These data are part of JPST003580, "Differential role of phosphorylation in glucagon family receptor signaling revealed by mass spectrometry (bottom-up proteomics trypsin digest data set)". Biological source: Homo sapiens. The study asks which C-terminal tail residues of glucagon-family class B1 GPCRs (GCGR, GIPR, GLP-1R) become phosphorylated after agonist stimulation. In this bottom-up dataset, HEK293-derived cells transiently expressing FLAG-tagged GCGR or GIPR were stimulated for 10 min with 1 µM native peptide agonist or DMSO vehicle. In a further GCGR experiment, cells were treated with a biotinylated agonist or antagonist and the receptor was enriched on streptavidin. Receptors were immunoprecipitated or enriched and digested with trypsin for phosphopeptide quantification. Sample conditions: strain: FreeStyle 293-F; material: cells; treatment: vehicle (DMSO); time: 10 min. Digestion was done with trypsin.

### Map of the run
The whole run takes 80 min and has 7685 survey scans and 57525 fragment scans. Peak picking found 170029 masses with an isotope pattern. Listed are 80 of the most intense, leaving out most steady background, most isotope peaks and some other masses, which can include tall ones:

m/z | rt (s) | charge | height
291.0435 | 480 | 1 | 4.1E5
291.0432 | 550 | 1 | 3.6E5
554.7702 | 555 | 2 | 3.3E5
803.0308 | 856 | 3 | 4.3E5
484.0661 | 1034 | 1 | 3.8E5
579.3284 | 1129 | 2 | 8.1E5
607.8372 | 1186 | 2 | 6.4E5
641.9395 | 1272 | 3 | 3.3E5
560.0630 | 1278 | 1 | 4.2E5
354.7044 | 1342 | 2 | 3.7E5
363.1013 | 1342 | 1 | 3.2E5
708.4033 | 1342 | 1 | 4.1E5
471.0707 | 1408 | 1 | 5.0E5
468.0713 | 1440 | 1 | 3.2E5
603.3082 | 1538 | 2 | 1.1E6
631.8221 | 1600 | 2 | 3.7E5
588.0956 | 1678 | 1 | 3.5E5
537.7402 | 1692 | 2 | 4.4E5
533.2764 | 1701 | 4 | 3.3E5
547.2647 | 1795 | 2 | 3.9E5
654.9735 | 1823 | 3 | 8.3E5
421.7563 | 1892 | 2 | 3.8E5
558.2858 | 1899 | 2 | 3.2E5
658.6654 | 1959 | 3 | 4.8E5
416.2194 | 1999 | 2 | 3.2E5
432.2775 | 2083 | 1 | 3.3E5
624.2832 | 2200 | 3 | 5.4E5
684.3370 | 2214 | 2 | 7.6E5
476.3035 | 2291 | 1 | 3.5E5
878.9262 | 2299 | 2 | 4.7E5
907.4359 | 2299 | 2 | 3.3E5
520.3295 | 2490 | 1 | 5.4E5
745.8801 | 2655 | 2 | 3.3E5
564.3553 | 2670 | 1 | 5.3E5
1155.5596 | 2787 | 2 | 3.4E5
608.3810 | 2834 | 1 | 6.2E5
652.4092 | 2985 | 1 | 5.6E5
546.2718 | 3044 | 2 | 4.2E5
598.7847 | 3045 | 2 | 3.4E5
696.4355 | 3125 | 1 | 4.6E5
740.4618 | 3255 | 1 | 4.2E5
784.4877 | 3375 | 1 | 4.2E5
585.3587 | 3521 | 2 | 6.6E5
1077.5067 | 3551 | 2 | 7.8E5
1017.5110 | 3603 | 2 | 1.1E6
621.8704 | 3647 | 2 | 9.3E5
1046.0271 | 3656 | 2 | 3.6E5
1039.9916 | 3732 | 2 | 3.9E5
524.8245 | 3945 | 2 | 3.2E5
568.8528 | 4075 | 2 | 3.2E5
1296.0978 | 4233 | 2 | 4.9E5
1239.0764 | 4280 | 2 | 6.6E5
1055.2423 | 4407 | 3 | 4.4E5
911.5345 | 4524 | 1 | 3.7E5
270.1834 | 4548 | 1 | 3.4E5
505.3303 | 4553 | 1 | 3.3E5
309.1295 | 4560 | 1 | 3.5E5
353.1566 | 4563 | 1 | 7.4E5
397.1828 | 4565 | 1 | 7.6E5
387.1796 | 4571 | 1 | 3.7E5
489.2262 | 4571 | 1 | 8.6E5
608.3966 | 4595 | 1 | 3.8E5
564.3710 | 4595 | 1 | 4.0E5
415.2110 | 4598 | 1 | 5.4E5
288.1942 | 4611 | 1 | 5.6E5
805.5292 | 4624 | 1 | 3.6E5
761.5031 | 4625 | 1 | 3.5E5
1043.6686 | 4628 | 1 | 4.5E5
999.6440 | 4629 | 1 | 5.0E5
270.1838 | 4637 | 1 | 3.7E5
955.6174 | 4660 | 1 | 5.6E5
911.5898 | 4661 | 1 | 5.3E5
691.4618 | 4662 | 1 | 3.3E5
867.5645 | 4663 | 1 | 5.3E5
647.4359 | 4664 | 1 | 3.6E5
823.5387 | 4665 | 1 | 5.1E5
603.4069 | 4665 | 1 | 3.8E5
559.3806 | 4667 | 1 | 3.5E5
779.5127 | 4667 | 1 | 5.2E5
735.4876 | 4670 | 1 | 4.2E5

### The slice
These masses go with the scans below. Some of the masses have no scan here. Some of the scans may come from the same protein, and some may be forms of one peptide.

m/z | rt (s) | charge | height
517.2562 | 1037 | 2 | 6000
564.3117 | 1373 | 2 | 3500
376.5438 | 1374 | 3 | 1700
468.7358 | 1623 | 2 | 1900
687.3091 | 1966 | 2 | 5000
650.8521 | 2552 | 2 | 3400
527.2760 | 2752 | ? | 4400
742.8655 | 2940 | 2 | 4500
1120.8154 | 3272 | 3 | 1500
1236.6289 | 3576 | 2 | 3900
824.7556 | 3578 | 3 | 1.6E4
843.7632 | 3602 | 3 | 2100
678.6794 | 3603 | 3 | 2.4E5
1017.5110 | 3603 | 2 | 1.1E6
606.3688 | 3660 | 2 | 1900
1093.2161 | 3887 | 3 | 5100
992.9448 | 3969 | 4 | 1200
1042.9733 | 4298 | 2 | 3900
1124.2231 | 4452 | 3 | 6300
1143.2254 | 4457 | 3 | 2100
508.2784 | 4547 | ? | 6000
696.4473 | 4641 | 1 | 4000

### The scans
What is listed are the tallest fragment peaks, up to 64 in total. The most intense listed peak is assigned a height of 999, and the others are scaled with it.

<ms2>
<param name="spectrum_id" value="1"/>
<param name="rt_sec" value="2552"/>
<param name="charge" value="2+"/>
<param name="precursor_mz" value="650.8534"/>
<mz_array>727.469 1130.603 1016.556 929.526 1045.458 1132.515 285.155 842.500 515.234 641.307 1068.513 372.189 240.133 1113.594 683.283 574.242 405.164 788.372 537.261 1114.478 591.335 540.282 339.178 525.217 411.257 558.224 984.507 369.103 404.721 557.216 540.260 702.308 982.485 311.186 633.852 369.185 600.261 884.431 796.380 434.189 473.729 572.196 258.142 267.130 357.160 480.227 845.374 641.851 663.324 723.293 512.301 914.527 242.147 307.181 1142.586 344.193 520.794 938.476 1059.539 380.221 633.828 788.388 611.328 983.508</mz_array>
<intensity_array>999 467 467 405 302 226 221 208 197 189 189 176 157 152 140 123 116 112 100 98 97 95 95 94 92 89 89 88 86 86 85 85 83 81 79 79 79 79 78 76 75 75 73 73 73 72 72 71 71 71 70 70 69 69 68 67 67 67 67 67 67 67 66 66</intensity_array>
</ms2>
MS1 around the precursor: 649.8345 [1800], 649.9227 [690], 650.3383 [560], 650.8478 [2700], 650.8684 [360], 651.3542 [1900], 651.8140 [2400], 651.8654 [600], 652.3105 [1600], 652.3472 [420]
What it could be:
* [Carbamidomethyl]-LNSSDPSLIGLK (confidence 85%)
Protein: Probable ATP-dependent RNA helicase DDX20 (DDX20, Q9UHI6)
Fragment ions: 285.16 b2+ | 344.19 a3+ | 372.19 b3+ | 411.26 int. PSLI | 557.22 b5-NH3+ | 574.24 b5+ | 641.85 precursor-H2O++ | 727.47 y7+ | 842.50 y8+ | 929.53 y9+ | 984.51 b9+ | 1016.56 y10+ | 1130.60 y11+

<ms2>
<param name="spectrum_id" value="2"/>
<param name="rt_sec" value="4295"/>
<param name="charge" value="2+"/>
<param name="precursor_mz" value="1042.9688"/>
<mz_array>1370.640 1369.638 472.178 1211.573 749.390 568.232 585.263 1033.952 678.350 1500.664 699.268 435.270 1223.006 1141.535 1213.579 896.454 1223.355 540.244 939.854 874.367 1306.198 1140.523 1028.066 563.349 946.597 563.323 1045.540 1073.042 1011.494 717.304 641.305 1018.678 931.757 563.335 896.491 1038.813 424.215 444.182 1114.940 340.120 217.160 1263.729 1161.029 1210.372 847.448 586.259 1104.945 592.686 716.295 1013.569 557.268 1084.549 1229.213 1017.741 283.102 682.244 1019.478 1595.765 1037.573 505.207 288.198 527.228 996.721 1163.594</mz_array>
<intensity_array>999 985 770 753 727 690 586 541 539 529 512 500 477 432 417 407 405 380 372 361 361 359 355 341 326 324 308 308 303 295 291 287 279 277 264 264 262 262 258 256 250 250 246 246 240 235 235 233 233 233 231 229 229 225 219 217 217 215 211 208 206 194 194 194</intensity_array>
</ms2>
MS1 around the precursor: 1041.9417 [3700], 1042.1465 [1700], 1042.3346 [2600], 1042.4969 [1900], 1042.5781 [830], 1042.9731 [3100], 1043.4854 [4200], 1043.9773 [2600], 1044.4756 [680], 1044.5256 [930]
What it could be:
* [Carbamidomethyl]-GQNDLMGTAEDFADQFLR (confidence 70%)
Protein: Surfeit locus protein 4 (SURF4, O15260), if the peptide is right
Fragment ions: 288.20 y2+ | 340.12 b3-NH3+ | 435.27 y3+ | 444.18 a4+ | 472.18 b4+ | 557.27 a5+ | 563.34 y4+ | 568.23 b5-NH3+ | 585.26 b5+ | 678.35 y5+ | 699.27 b6-NH3+ | 716.30 b6+ | 749.39 y6+ | 874.37 b8+ | 896.45 y7+ | 1011.49 y8+ | 1033.95 precursor-H2O++ | 1140.52 y9+ | 1141.54 y9+ iso1 | 1211.57 y10+ | 1369.64 y12+ | 1370.64 y12+ iso1 | 1500.66 y13+ | 1595.77 y14-H2O+

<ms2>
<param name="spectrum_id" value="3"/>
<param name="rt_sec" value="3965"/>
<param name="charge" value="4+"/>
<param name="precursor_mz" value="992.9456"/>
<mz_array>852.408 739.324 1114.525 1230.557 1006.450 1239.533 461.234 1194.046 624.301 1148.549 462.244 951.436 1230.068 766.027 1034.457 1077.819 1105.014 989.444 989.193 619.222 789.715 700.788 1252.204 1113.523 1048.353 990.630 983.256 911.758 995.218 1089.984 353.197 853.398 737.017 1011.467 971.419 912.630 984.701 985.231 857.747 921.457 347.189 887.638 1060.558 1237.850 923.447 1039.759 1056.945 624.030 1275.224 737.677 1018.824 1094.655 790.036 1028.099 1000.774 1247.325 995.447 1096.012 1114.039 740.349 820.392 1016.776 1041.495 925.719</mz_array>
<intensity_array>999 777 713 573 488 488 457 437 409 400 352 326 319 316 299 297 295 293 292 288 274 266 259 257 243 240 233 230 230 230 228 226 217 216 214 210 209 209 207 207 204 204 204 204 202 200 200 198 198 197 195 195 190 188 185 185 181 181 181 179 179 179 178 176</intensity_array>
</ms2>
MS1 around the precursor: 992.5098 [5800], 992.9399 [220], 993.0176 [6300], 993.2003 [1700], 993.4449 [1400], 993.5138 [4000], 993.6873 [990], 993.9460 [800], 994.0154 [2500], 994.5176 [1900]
What it could be: no peptide assigned

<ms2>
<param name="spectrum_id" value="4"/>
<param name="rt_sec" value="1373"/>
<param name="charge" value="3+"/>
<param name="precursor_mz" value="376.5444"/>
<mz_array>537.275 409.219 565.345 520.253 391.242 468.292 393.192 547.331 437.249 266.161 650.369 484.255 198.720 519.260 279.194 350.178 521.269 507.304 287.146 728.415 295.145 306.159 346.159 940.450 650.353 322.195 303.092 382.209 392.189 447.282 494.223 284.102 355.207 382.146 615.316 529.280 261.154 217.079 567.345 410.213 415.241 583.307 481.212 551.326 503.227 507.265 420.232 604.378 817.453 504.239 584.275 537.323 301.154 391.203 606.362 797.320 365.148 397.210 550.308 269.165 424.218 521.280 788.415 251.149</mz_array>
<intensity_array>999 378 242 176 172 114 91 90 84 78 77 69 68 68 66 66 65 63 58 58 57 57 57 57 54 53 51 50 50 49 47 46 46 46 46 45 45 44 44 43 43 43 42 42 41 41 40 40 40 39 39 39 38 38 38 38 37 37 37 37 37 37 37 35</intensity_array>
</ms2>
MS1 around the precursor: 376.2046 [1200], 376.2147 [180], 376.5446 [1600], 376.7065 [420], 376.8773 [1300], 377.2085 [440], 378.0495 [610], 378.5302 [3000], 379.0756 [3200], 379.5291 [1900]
What it could be:
* VVNSYPLAHK (confidence 90%)
Protein: Probable ATP-dependent RNA helicase DDX20 (DDX20, Q9UHI6)
Fragment ions: 266.16 y2-H2O+ | 355.21 y3+ | 382.21 b4-H2O+ | 468.29 y4+ | 565.35 y5+ | 728.42 y6+

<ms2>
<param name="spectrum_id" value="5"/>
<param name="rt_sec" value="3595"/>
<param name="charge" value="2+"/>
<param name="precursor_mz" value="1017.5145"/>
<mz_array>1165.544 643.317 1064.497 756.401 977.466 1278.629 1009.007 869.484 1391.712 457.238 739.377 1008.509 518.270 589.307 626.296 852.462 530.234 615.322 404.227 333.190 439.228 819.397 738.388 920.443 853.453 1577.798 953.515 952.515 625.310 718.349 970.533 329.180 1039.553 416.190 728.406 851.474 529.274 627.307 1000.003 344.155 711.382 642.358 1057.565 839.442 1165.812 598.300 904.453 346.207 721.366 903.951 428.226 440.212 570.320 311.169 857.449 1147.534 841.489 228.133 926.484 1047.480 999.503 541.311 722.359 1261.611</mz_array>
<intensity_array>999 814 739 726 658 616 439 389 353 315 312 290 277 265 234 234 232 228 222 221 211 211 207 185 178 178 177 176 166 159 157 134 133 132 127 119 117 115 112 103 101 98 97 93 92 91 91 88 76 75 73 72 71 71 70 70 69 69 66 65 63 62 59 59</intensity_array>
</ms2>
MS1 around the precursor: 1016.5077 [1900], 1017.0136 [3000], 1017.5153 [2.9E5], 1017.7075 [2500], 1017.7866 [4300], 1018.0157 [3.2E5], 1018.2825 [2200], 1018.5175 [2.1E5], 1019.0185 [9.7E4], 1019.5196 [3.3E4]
What it could be:
* INTQWLLTSGTTEANAWK (confidence 99%)
Protein: Streptavidin (P22629, Streptomyces avidinii), a common contaminant
Fragment ions: 228.13 b2+ | 311.17 b3-H2O+ | 329.18 b3+ | 333.19 y2+ | 344.16 int. NTQ | 404.23 y3+ | 416.19 int. TQW | 428.23 int. QWL | 439.23 b4-H2O+ | 440.21 b4-NH3+ | 457.24 b4+ | 518.27 y4+ | 529.27 int. TQWL | 530.23 int. NTQW | 541.31 int. QWLL | 589.31 y5+ | 615.32 a5+ | 625.31 b5-H2O+ | 626.30 b5-NH3+ | 643.32 b5+ | 718.35 y6+ | 728.41 a6+ | 738.39 b6-H2O+ | 739.38 b6-NH3+ | 756.40 b6+ | 819.40 y7+ | 841.49 a7+ | 851.47 b7-H2O+ | 852.46 b7-NH3+ | 869.48 b7+ | 903.95 y16++ | 904.45 y16++ iso1 | 920.44 y8+ | 952.52 b8-H2O+ | 953.52 b8-H2O+ iso1 | 970.53 b8+ | 977.47 y9+ | 1008.51 precursor-H2O++ | 1009.01 precursor-NH3++ | 1039.55 b9-H2O+ | 1057.57 b9+ | 1064.50 y10+ | 1147.53 y11-H2O+ | 1165.54 y11+ | 1261.61 y12-NH3+ | 1278.63 y12+ | 1391.71 y13+ | 1577.80 y14+

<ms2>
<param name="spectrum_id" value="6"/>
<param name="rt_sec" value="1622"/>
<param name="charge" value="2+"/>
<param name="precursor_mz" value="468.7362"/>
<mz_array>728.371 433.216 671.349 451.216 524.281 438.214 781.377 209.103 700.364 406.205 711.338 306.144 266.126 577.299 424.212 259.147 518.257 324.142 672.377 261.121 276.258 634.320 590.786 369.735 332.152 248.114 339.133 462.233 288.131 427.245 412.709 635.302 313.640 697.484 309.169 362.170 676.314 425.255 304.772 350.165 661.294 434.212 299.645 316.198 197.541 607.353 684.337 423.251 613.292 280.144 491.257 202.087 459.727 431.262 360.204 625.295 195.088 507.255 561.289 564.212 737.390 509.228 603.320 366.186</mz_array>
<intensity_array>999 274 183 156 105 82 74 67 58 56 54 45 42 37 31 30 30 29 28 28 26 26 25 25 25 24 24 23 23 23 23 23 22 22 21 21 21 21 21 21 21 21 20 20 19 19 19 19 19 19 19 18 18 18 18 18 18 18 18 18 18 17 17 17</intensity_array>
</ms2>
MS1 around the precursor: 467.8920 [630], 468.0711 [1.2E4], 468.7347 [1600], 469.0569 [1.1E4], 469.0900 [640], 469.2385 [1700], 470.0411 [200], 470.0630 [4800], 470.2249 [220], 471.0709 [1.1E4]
What it could be:
* AHGFTFTR (confidence 98%)
Protein: Pyruvate dehydrogenase E1 component subunit alpha, somatic form, mitochondrial (PDHA1, P08559)
Fragment ions: 195.09 int. HG | 209.10 b2+ | 248.11 b3-H2O+ | 266.13 b3+ | 288.13 int. GFT-H2O | 306.14 int. GFT | 406.21 y3-NH3+ | 424.21 y7-H2O++ | 433.22 y7++ | 459.73 precursor-H2O++ | 507.26 y4-NH3+ | 524.28 y4+ | 671.35 y5+ | 711.34 y6-NH3+ | 728.37 y6+

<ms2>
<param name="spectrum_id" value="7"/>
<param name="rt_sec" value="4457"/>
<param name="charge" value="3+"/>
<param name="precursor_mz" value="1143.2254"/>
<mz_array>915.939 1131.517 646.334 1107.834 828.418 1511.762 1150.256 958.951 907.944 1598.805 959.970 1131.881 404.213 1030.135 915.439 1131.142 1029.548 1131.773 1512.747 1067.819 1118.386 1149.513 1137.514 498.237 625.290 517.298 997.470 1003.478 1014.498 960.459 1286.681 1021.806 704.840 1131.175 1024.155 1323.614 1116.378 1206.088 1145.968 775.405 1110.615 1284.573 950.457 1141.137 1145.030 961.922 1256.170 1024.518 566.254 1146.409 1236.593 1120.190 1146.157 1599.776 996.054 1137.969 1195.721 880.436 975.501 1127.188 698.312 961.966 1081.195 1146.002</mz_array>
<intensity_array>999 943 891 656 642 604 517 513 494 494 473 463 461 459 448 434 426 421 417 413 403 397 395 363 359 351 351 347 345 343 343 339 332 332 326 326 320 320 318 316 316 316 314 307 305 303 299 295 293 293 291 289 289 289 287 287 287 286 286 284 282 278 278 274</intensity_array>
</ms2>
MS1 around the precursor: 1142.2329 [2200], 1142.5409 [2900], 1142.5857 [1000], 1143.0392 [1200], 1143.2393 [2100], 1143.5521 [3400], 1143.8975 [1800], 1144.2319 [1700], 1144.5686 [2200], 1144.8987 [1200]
What it could be: unknown

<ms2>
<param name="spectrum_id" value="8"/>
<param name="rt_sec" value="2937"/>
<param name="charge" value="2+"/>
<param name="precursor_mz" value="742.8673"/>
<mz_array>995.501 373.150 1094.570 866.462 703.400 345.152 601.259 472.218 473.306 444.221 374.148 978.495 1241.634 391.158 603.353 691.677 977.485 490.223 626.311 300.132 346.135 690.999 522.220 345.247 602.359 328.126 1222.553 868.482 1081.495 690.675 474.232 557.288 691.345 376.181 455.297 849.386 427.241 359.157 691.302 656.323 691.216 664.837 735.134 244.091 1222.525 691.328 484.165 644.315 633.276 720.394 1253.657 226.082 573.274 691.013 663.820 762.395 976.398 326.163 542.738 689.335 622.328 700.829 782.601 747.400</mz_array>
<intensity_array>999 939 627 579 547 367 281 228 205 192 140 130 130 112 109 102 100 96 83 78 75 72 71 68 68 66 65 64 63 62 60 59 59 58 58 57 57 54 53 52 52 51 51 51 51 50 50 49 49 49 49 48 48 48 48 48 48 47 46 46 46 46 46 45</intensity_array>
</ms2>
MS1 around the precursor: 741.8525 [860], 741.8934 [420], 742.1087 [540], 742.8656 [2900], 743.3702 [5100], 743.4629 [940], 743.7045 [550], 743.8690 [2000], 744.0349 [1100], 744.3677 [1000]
What it could be:
* [Carbamidomethyl]-EGFVEYTEQVVK (confidence 30%)
* E[Carbamidomethyl]GFVEYTEQVVK (confidence 25%)
The site of the modification is ambiguous.
Protein: Importin-5 (IPO5, O00410) (or a close relative), if the peptide is right
Fragment ions, assuming the first: 226.08 b2-H2O+ | 244.09 b2+ | 345.25 y3+ | 359.16 int. TEQ | 373.15 b3-H2O+ | 391.16 b3+ | 455.30 y4-H2O+ | 472.22 b4-H2O+ | 473.31 y4+ | 490.22 b4+ | 522.22 int. YTEQ | 601.26 b5-H2O+ | 602.36 y5+ | 703.40 y6+ | 866.46 y7+ | 977.49 y8-H2O+ | 978.50 y8-NH3+ | 995.50 y8+ | 1094.57 y9+ | 1222.53 b10-NH3+ | 1241.63 y10+

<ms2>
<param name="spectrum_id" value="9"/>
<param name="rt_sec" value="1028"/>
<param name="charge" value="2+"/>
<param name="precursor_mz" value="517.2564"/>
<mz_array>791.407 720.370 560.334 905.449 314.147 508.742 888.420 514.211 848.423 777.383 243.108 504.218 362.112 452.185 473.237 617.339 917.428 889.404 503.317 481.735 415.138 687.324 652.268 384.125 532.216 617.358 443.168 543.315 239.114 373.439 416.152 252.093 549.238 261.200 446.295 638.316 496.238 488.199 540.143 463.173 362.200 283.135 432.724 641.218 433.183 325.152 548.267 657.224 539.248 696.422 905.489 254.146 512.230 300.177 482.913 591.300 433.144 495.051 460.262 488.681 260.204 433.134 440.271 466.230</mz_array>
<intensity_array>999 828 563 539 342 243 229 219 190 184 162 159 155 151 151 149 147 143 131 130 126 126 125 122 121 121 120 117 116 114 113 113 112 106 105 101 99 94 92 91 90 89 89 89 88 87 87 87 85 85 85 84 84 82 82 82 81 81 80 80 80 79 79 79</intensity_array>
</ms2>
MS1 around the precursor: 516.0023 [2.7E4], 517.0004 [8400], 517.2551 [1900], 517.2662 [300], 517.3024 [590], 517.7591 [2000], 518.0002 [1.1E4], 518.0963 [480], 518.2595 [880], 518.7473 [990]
What it could be:
* [Carbamidomethyl]-ANAC[Carbamidomethyl]NSVIK (confidence 75%)
Protein: Sarcoplasmic/endoplasmic reticulum calcium ATPase 2 (ATP2A2, P16615), if the peptide is right
Fragment ions: 243.11 b2+ | 314.15 b3+ | 362.11 int. C[Carbamidomethyl]NS | 446.30 y4+ | 508.74 precursor-NH3++ | 543.32 y5-NH3+ | 560.33 y5+ | 720.37 y6+ | 791.41 y7+ | 888.42 y8-NH3+ | 905.45 y8+

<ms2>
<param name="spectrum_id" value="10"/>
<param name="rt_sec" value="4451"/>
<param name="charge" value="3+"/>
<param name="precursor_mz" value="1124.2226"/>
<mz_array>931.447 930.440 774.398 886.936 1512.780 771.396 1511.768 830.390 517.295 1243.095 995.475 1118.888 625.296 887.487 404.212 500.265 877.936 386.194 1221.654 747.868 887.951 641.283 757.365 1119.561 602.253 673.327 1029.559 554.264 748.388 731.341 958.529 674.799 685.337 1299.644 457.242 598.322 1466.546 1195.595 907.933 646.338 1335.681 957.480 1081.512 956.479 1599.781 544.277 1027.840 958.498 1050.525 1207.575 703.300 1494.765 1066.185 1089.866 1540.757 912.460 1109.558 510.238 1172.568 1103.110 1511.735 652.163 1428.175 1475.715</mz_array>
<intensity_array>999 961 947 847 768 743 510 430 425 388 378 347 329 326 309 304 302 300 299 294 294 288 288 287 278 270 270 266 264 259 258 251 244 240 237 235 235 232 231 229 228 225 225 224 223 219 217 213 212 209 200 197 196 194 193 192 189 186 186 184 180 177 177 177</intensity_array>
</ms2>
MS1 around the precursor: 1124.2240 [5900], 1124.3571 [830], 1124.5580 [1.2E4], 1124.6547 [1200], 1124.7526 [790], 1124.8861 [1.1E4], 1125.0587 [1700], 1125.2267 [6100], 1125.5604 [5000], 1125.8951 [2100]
What it could be:
* QVQTSGGLWTEC[Carbamidomethyl]IAQLSPEQQAAIQELLNSA (confidence 90%)
Protein: Importin-5 (IPO5, O00410)
Fragment ions: 404.21 y4+ | 457.24 b4+ | 500.27 y5-NH3+ | 517.30 y5+ | 544.28 b5+ | 625.30 int. PEQQAA | 641.28 b7-NH3+ | 646.34 y6+ | 757.37 y7-NH3+ | 771.40 b8+ | 774.40 y7+ | 887.49 y8+ | 957.48 b9+ | 958.53 y9+ | 1029.56 y10+ | 1494.77 y14-NH3+ | 1511.77 y14+ | 1512.78 y14+ iso1

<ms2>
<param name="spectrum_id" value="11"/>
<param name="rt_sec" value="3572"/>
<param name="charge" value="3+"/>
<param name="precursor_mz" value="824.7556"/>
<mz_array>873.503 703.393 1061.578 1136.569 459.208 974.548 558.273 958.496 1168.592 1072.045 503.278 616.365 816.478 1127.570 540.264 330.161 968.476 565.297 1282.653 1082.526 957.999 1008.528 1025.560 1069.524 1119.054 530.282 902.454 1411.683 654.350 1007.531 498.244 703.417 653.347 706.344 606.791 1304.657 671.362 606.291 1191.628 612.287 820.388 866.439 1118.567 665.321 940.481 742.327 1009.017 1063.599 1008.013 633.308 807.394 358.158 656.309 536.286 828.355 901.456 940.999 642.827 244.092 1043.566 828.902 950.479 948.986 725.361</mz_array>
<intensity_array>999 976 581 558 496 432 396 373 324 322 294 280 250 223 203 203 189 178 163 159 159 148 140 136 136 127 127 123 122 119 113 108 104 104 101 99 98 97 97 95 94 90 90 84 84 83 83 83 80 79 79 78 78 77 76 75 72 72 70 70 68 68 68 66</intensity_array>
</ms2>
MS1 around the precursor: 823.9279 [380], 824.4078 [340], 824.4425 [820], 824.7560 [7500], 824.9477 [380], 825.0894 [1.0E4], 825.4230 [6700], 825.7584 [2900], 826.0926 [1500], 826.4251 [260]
What it could be:
* TVEEVLGHFGVNESTGLSLEQVK (confidence 99%)
Protein: Sarcoplasmic/endoplasmic reticulum calcium ATPase 2 (ATP2A2, P16615)
Fragment ions: 244.09 int. NE | 330.16 b3+ | 358.16 int. VEE | 459.21 b4+ | 503.28 y4+ | 530.28 a5+ | 540.26 b5-H2O+ | 558.27 b5+ | 616.37 y5+ | 633.31 b12-NH3++ | 653.35 b6-H2O+ | 671.36 b6+ | 703.39 y6+ | 706.34 b13++ | 816.48 y7+ | 820.39 b16-NH3++ | 828.90 b16++ | 873.50 y8+ | 901.46 y17++ | 948.99 y18-H2O++ | 958.00 y18++ | 974.55 y9+ | 1007.53 y19++ | 1043.57 y10-H2O+ | 1061.58 y10+ | 1069.52 b10+ | 1072.05 y20++ | 1127.57 y21-H2O++ | 1136.57 y21++ | 1168.59 b11+ | 1282.65 b12+ | 1304.66 y12+ | 1411.68 b13+

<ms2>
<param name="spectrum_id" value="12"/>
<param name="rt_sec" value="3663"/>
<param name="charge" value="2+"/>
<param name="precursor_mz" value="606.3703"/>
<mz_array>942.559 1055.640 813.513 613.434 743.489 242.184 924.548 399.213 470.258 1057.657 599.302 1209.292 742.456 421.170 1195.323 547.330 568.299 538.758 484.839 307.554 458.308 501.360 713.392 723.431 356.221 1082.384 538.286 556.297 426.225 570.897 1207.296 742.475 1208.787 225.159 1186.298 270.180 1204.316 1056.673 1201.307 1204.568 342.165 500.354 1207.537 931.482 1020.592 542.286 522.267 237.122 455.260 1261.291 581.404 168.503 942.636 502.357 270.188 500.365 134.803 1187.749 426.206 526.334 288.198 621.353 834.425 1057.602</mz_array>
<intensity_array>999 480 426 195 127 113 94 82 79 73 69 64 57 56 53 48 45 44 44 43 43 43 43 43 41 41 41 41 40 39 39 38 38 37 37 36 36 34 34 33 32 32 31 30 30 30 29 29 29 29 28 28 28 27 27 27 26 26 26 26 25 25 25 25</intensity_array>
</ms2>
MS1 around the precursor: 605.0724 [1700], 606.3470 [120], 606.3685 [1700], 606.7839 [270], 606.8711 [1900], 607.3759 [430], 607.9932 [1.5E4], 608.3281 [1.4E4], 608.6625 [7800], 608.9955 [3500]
What it could be:
* [Carbamidomethyl]-VLEAELLVLR (confidence 90%)
Protein: Neurofilament light polypeptide (NEFL, P07196)
Fragment ions: 242.18 a2+ | 270.18 b2+ | 288.20 y2+ | 470.26 b4+ | 500.35 y4+ | 599.30 b5+ | 613.43 y5+ | 742.48 y6+ | 813.51 y7+ | 924.55 b8+ | 942.56 y8+ | 1055.64 y9+

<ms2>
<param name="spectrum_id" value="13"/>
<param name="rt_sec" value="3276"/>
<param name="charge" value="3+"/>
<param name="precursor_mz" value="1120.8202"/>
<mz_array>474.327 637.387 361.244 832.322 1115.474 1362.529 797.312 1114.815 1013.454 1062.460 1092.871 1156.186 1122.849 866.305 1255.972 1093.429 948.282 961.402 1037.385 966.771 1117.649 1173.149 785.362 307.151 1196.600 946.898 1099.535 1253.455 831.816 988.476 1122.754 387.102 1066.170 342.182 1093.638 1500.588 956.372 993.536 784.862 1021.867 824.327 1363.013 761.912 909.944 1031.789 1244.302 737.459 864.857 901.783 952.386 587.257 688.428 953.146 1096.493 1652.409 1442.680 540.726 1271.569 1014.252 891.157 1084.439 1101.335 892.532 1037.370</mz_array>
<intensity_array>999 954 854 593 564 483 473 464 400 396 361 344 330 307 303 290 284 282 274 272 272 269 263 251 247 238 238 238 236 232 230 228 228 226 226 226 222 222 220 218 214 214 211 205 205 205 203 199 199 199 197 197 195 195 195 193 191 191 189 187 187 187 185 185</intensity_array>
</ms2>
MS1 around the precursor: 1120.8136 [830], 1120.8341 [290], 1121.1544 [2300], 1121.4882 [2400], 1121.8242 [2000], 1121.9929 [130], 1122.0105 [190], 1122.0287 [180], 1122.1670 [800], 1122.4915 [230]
What it could be: unknown

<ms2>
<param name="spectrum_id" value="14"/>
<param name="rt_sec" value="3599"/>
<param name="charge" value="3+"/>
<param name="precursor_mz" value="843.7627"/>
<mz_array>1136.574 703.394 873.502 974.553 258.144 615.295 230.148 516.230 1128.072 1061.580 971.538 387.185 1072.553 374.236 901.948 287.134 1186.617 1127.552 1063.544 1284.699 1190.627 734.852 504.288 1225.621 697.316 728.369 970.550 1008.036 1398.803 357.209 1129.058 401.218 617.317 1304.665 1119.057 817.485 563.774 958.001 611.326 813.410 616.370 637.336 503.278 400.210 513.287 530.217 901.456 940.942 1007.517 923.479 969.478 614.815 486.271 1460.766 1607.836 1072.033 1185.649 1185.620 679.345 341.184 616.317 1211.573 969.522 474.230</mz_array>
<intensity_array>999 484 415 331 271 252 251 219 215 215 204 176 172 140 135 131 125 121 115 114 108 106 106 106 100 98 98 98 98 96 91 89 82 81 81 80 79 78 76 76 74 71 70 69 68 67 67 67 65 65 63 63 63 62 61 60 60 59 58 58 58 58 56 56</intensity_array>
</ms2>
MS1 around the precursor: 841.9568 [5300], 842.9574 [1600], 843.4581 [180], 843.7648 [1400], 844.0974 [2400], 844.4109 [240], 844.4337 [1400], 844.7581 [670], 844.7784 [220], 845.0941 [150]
Compared with scan 11, this peptide measures about 57.02 Da heavier. Recurring here: scan 11's y8+, y9+, y10+, y12+, y17++, y18++, y19++ and y21++. Moved by the same mass: that scan's b3+ to 387.19, b4+ to 516.23, b5+ to 615.30, b6+ to 728.37, b11+ to 1225.62.
What it could be:
* [Carbamidomethyl]-TVEEVLGHFGVNESTGLSLEQVK (confidence 60%)
Protein: Sarcoplasmic/endoplasmic reticulum calcium ATPase 2 (ATP2A2, P16615), if the peptide is right
Fragment ions: 230.15 a2+ | 258.14 b2+ | 357.21 y3-NH3+ | 374.24 y3+ | 387.19 b3+ | 503.28 y4+ | 516.23 b4+ | 563.77 b10++ | 615.30 b5+ | 616.37 y5+ | 703.39 y6+ | 728.37 b6+ | 734.85 b13++ | 873.50 y8+ | 901.46 y17++ | 958.00 y18++ | 974.55 y9+ | 1007.52 y19++ | 1061.58 y10+ | 1063.54 y20-NH3++ | 1127.55 y21-H2O++ | 1128.07 y21-NH3++ | 1136.57 y21++ | 1190.63 y11+ | 1225.62 b11+ | 1304.67 y12+ | 1460.77 y14+ | 1607.84 y15+

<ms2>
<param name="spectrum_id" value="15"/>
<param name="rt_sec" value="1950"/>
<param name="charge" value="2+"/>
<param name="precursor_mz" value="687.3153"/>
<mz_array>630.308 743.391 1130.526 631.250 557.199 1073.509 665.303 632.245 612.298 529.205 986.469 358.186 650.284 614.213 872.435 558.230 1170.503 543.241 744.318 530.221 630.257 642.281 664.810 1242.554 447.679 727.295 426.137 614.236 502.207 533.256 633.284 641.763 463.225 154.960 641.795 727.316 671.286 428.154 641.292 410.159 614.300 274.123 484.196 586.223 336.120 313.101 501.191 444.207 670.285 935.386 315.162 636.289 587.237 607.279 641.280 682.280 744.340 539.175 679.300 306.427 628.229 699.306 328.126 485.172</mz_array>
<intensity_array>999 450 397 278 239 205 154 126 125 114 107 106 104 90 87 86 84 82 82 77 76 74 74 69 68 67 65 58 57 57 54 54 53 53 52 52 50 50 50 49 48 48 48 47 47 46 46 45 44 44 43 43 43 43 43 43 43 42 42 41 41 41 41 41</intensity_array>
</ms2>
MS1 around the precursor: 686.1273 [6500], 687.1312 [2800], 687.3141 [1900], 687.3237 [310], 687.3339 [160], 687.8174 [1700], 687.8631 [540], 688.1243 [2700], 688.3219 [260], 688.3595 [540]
What it could be:
* [Carbamidomethyl]-WGSNELPAEEGK (confidence 85%)
Protein: Sarcoplasmic/endoplasmic reticulum calcium ATPase 2 (ATP2A2, P16615)
Fragment ions: 315.16 y3-H2O+ | 444.21 y4-H2O+ | 484.20 b4-H2O+ | 485.17 b4-NH3+ | 502.21 b4+ | 533.26 y5+ | 612.30 y6-H2O+ | 614.21 b5-NH3+ | 630.31 y6+ | 631.25 b5+ | 727.30 b6-NH3+ | 743.39 y7+ | 744.34 b6+ | 872.44 y8+ | 986.47 y9+ | 1073.51 y10+ | 1130.53 y11+ | 1170.50 b10+

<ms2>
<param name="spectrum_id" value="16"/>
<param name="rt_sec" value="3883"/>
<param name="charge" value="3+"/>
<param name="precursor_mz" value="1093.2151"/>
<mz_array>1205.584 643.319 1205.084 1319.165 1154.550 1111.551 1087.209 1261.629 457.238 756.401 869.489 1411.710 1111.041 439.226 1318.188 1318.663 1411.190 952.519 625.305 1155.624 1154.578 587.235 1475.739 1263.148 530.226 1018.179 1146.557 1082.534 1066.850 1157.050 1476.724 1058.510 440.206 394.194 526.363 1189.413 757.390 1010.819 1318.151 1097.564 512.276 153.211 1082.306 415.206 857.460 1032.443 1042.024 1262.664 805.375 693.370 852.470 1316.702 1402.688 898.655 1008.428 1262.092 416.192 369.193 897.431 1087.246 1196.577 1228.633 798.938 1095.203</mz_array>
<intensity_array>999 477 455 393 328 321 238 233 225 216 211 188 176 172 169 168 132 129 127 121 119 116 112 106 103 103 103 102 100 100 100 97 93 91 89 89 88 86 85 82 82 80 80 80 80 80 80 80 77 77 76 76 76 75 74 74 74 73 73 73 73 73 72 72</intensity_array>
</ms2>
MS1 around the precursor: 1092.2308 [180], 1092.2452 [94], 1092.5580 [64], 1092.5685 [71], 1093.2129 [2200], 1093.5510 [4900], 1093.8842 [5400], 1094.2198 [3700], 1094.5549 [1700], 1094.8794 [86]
What it could be: no peptide assigned

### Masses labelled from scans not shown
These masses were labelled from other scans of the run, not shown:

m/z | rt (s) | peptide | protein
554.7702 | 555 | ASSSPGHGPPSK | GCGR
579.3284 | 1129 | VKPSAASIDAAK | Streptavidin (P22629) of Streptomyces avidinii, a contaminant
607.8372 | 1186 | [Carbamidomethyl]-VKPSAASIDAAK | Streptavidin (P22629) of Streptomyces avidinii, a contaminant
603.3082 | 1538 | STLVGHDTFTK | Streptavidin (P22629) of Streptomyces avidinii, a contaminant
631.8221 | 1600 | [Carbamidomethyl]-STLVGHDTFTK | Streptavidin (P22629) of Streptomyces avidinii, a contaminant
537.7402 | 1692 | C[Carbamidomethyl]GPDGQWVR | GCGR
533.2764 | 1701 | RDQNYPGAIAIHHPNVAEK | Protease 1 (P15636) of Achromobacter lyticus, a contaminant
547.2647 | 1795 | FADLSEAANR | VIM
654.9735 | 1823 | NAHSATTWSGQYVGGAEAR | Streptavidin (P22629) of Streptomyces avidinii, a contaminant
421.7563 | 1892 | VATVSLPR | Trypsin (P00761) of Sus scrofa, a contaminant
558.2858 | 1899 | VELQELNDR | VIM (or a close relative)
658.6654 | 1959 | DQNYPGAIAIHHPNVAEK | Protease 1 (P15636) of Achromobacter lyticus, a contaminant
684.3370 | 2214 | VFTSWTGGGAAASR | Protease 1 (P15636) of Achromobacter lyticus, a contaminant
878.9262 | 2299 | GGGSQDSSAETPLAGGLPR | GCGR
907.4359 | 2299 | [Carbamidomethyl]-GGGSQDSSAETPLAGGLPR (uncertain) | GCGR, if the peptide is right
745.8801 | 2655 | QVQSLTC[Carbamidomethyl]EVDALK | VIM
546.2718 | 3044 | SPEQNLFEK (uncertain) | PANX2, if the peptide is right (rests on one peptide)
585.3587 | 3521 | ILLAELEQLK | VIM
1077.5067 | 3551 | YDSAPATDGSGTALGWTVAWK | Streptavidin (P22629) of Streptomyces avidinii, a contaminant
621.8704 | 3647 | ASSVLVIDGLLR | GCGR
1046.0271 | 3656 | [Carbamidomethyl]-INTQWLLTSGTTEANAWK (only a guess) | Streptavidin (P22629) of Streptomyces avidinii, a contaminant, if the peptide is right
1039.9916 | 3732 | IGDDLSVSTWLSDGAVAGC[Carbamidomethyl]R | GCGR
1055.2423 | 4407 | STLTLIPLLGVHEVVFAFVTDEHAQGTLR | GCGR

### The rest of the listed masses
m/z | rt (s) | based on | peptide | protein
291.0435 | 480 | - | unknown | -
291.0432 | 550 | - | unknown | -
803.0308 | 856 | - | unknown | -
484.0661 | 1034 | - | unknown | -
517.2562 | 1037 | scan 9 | [Carbamidomethyl]-ANAC[Carbamidomethyl]NSVIK (uncertain) | ATP2A2, if the peptide is right
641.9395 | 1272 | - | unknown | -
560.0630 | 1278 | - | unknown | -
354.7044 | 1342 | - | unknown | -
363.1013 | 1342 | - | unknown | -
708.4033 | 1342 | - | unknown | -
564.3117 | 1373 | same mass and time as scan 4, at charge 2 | VVNSYPLAHK | DDX20
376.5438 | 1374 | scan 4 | VVNSYPLAHK | DDX20
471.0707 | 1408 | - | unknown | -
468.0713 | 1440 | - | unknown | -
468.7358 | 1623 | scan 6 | AHGFTFTR | PDHA1
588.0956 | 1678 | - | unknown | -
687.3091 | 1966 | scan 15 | [Carbamidomethyl]-WGSNELPAEEGK | ATP2A2
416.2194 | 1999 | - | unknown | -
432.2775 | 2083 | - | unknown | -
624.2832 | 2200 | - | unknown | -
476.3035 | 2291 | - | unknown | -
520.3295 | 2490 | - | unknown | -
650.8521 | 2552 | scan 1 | [Carbamidomethyl]-LNSSDPSLIGLK | DDX20
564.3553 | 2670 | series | likely a PEG-type polymer or detergent, one of a series 44.026 Da apart in neutral mass | -
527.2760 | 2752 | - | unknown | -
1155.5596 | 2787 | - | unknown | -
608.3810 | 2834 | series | likely a PEG-type polymer or detergent, one of a series 44.026 Da apart in neutral mass | -
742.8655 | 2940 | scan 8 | [Carbamidomethyl]-EGFVEYTEQVVK (only a guess) | IPO5 (or a close relative), if the peptide is right
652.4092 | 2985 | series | likely a PEG-type polymer or detergent, one of a series 44.026 Da apart in neutral mass | -
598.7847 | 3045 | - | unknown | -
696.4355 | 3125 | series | likely a PEG-type polymer or detergent, one of a series 44.026 Da apart in neutral mass | -
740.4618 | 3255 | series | likely a PEG-type polymer or detergent, one of a series 44.026 Da apart in neutral mass | -
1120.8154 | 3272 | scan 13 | unknown | -
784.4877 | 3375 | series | likely a PEG-type polymer or detergent, one of a series 44.026 Da apart in neutral mass | -
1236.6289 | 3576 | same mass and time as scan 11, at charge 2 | TVEEVLGHFGVNESTGLSLEQVK | ATP2A2
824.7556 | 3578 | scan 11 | TVEEVLGHFGVNESTGLSLEQVK | ATP2A2
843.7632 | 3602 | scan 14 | [Carbamidomethyl]-TVEEVLGHFGVNESTGLSLEQVK (uncertain) | ATP2A2, if the peptide is right
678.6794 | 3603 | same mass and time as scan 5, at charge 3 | INTQWLLTSGTTEANAWK | Streptavidin (P22629) of Streptomyces avidinii, a contaminant
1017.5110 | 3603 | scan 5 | INTQWLLTSGTTEANAWK | Streptavidin (P22629) of Streptomyces avidinii, a contaminant
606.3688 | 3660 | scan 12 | [Carbamidomethyl]-VLEAELLVLR | NEFL
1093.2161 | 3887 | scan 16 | unknown | -
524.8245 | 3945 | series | likely a PEG-type polymer or detergent, one of a series 44.026 Da apart in neutral mass | -
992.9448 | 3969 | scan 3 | unknown | -
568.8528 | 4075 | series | likely a PEG-type polymer or detergent, one of a series 44.026 Da apart in neutral mass | -
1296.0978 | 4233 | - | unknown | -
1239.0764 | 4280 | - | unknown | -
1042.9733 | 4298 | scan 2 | [Carbamidomethyl]-GQNDLMGTAEDFADQFLR (uncertain) | SURF4, if the peptide is right
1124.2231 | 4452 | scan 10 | QVQTSGGLWTEC[Carbamidomethyl]IAQLSPEQQAAIQELLNSA | IPO5
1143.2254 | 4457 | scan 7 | unknown | -
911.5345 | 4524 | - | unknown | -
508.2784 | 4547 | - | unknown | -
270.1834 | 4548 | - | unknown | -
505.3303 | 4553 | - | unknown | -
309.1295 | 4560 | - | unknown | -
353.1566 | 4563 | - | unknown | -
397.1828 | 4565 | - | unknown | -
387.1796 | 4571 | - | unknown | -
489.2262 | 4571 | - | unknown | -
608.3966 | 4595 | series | likely a PEG-type polymer or detergent, one of a series 44.026 Da apart in neutral mass | -
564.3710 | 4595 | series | likely a PEG-type polymer or detergent, one of a series 44.026 Da apart in neutral mass | -
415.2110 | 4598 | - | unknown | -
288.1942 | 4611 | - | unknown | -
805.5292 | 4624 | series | likely a PEG-type polymer or detergent, one of a series 44.026 Da apart in neutral mass | -
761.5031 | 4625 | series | likely a PEG-type polymer or detergent, one of a series 44.026 Da apart in neutral mass | -
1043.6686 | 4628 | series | likely a PEG-type polymer or detergent, one of a series 44.026 Da apart in neutral mass | -
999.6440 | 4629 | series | likely a PEG-type polymer or detergent, one of a series 44.026 Da apart in neutral mass | -
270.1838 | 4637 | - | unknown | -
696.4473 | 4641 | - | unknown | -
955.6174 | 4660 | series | likely a PEG-type polymer or detergent, one of a series 44.026 Da apart in neutral mass | -
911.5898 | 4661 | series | likely a PEG-type polymer or detergent, one of a series 44.026 Da apart in neutral mass | -
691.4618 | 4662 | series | likely a PEG-type polymer or detergent, one of a series 44.026 Da apart in neutral mass | -
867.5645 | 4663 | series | likely a PEG-type polymer or detergent, one of a series 44.026 Da apart in neutral mass | -
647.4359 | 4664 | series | likely a PEG-type polymer or detergent, one of a series 44.026 Da apart in neutral mass | -
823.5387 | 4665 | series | likely a PEG-type polymer or detergent, one of a series 44.026 Da apart in neutral mass | -
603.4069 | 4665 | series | likely a PEG-type polymer or detergent, one of a series 44.026 Da apart in neutral mass | -
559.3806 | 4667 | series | likely a PEG-type polymer or detergent, one of a series 44.026 Da apart in neutral mass | -
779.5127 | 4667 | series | likely a PEG-type polymer or detergent, one of a series 44.026 Da apart in neutral mass | -
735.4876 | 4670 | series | likely a PEG-type polymer or detergent, one of a series 44.026 Da apart in neutral mass | -

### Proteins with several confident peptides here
- Scans 1 and 4: 2 peptides of Probable ATP-dependent RNA helicase DDX20 (DDX20, Q9UHI6). These scans cover residues 266-277 and 282-291 of its 824 residues.
- Scans 11 and 15: 2 peptides of Sarcoplasmic/endoplasmic reticulum calcium ATPase 2 (ATP2A2, P16615). These scans cover residues 8-30 and 36-47 of its 1042 residues. Scans 9 and 14 may belong here too.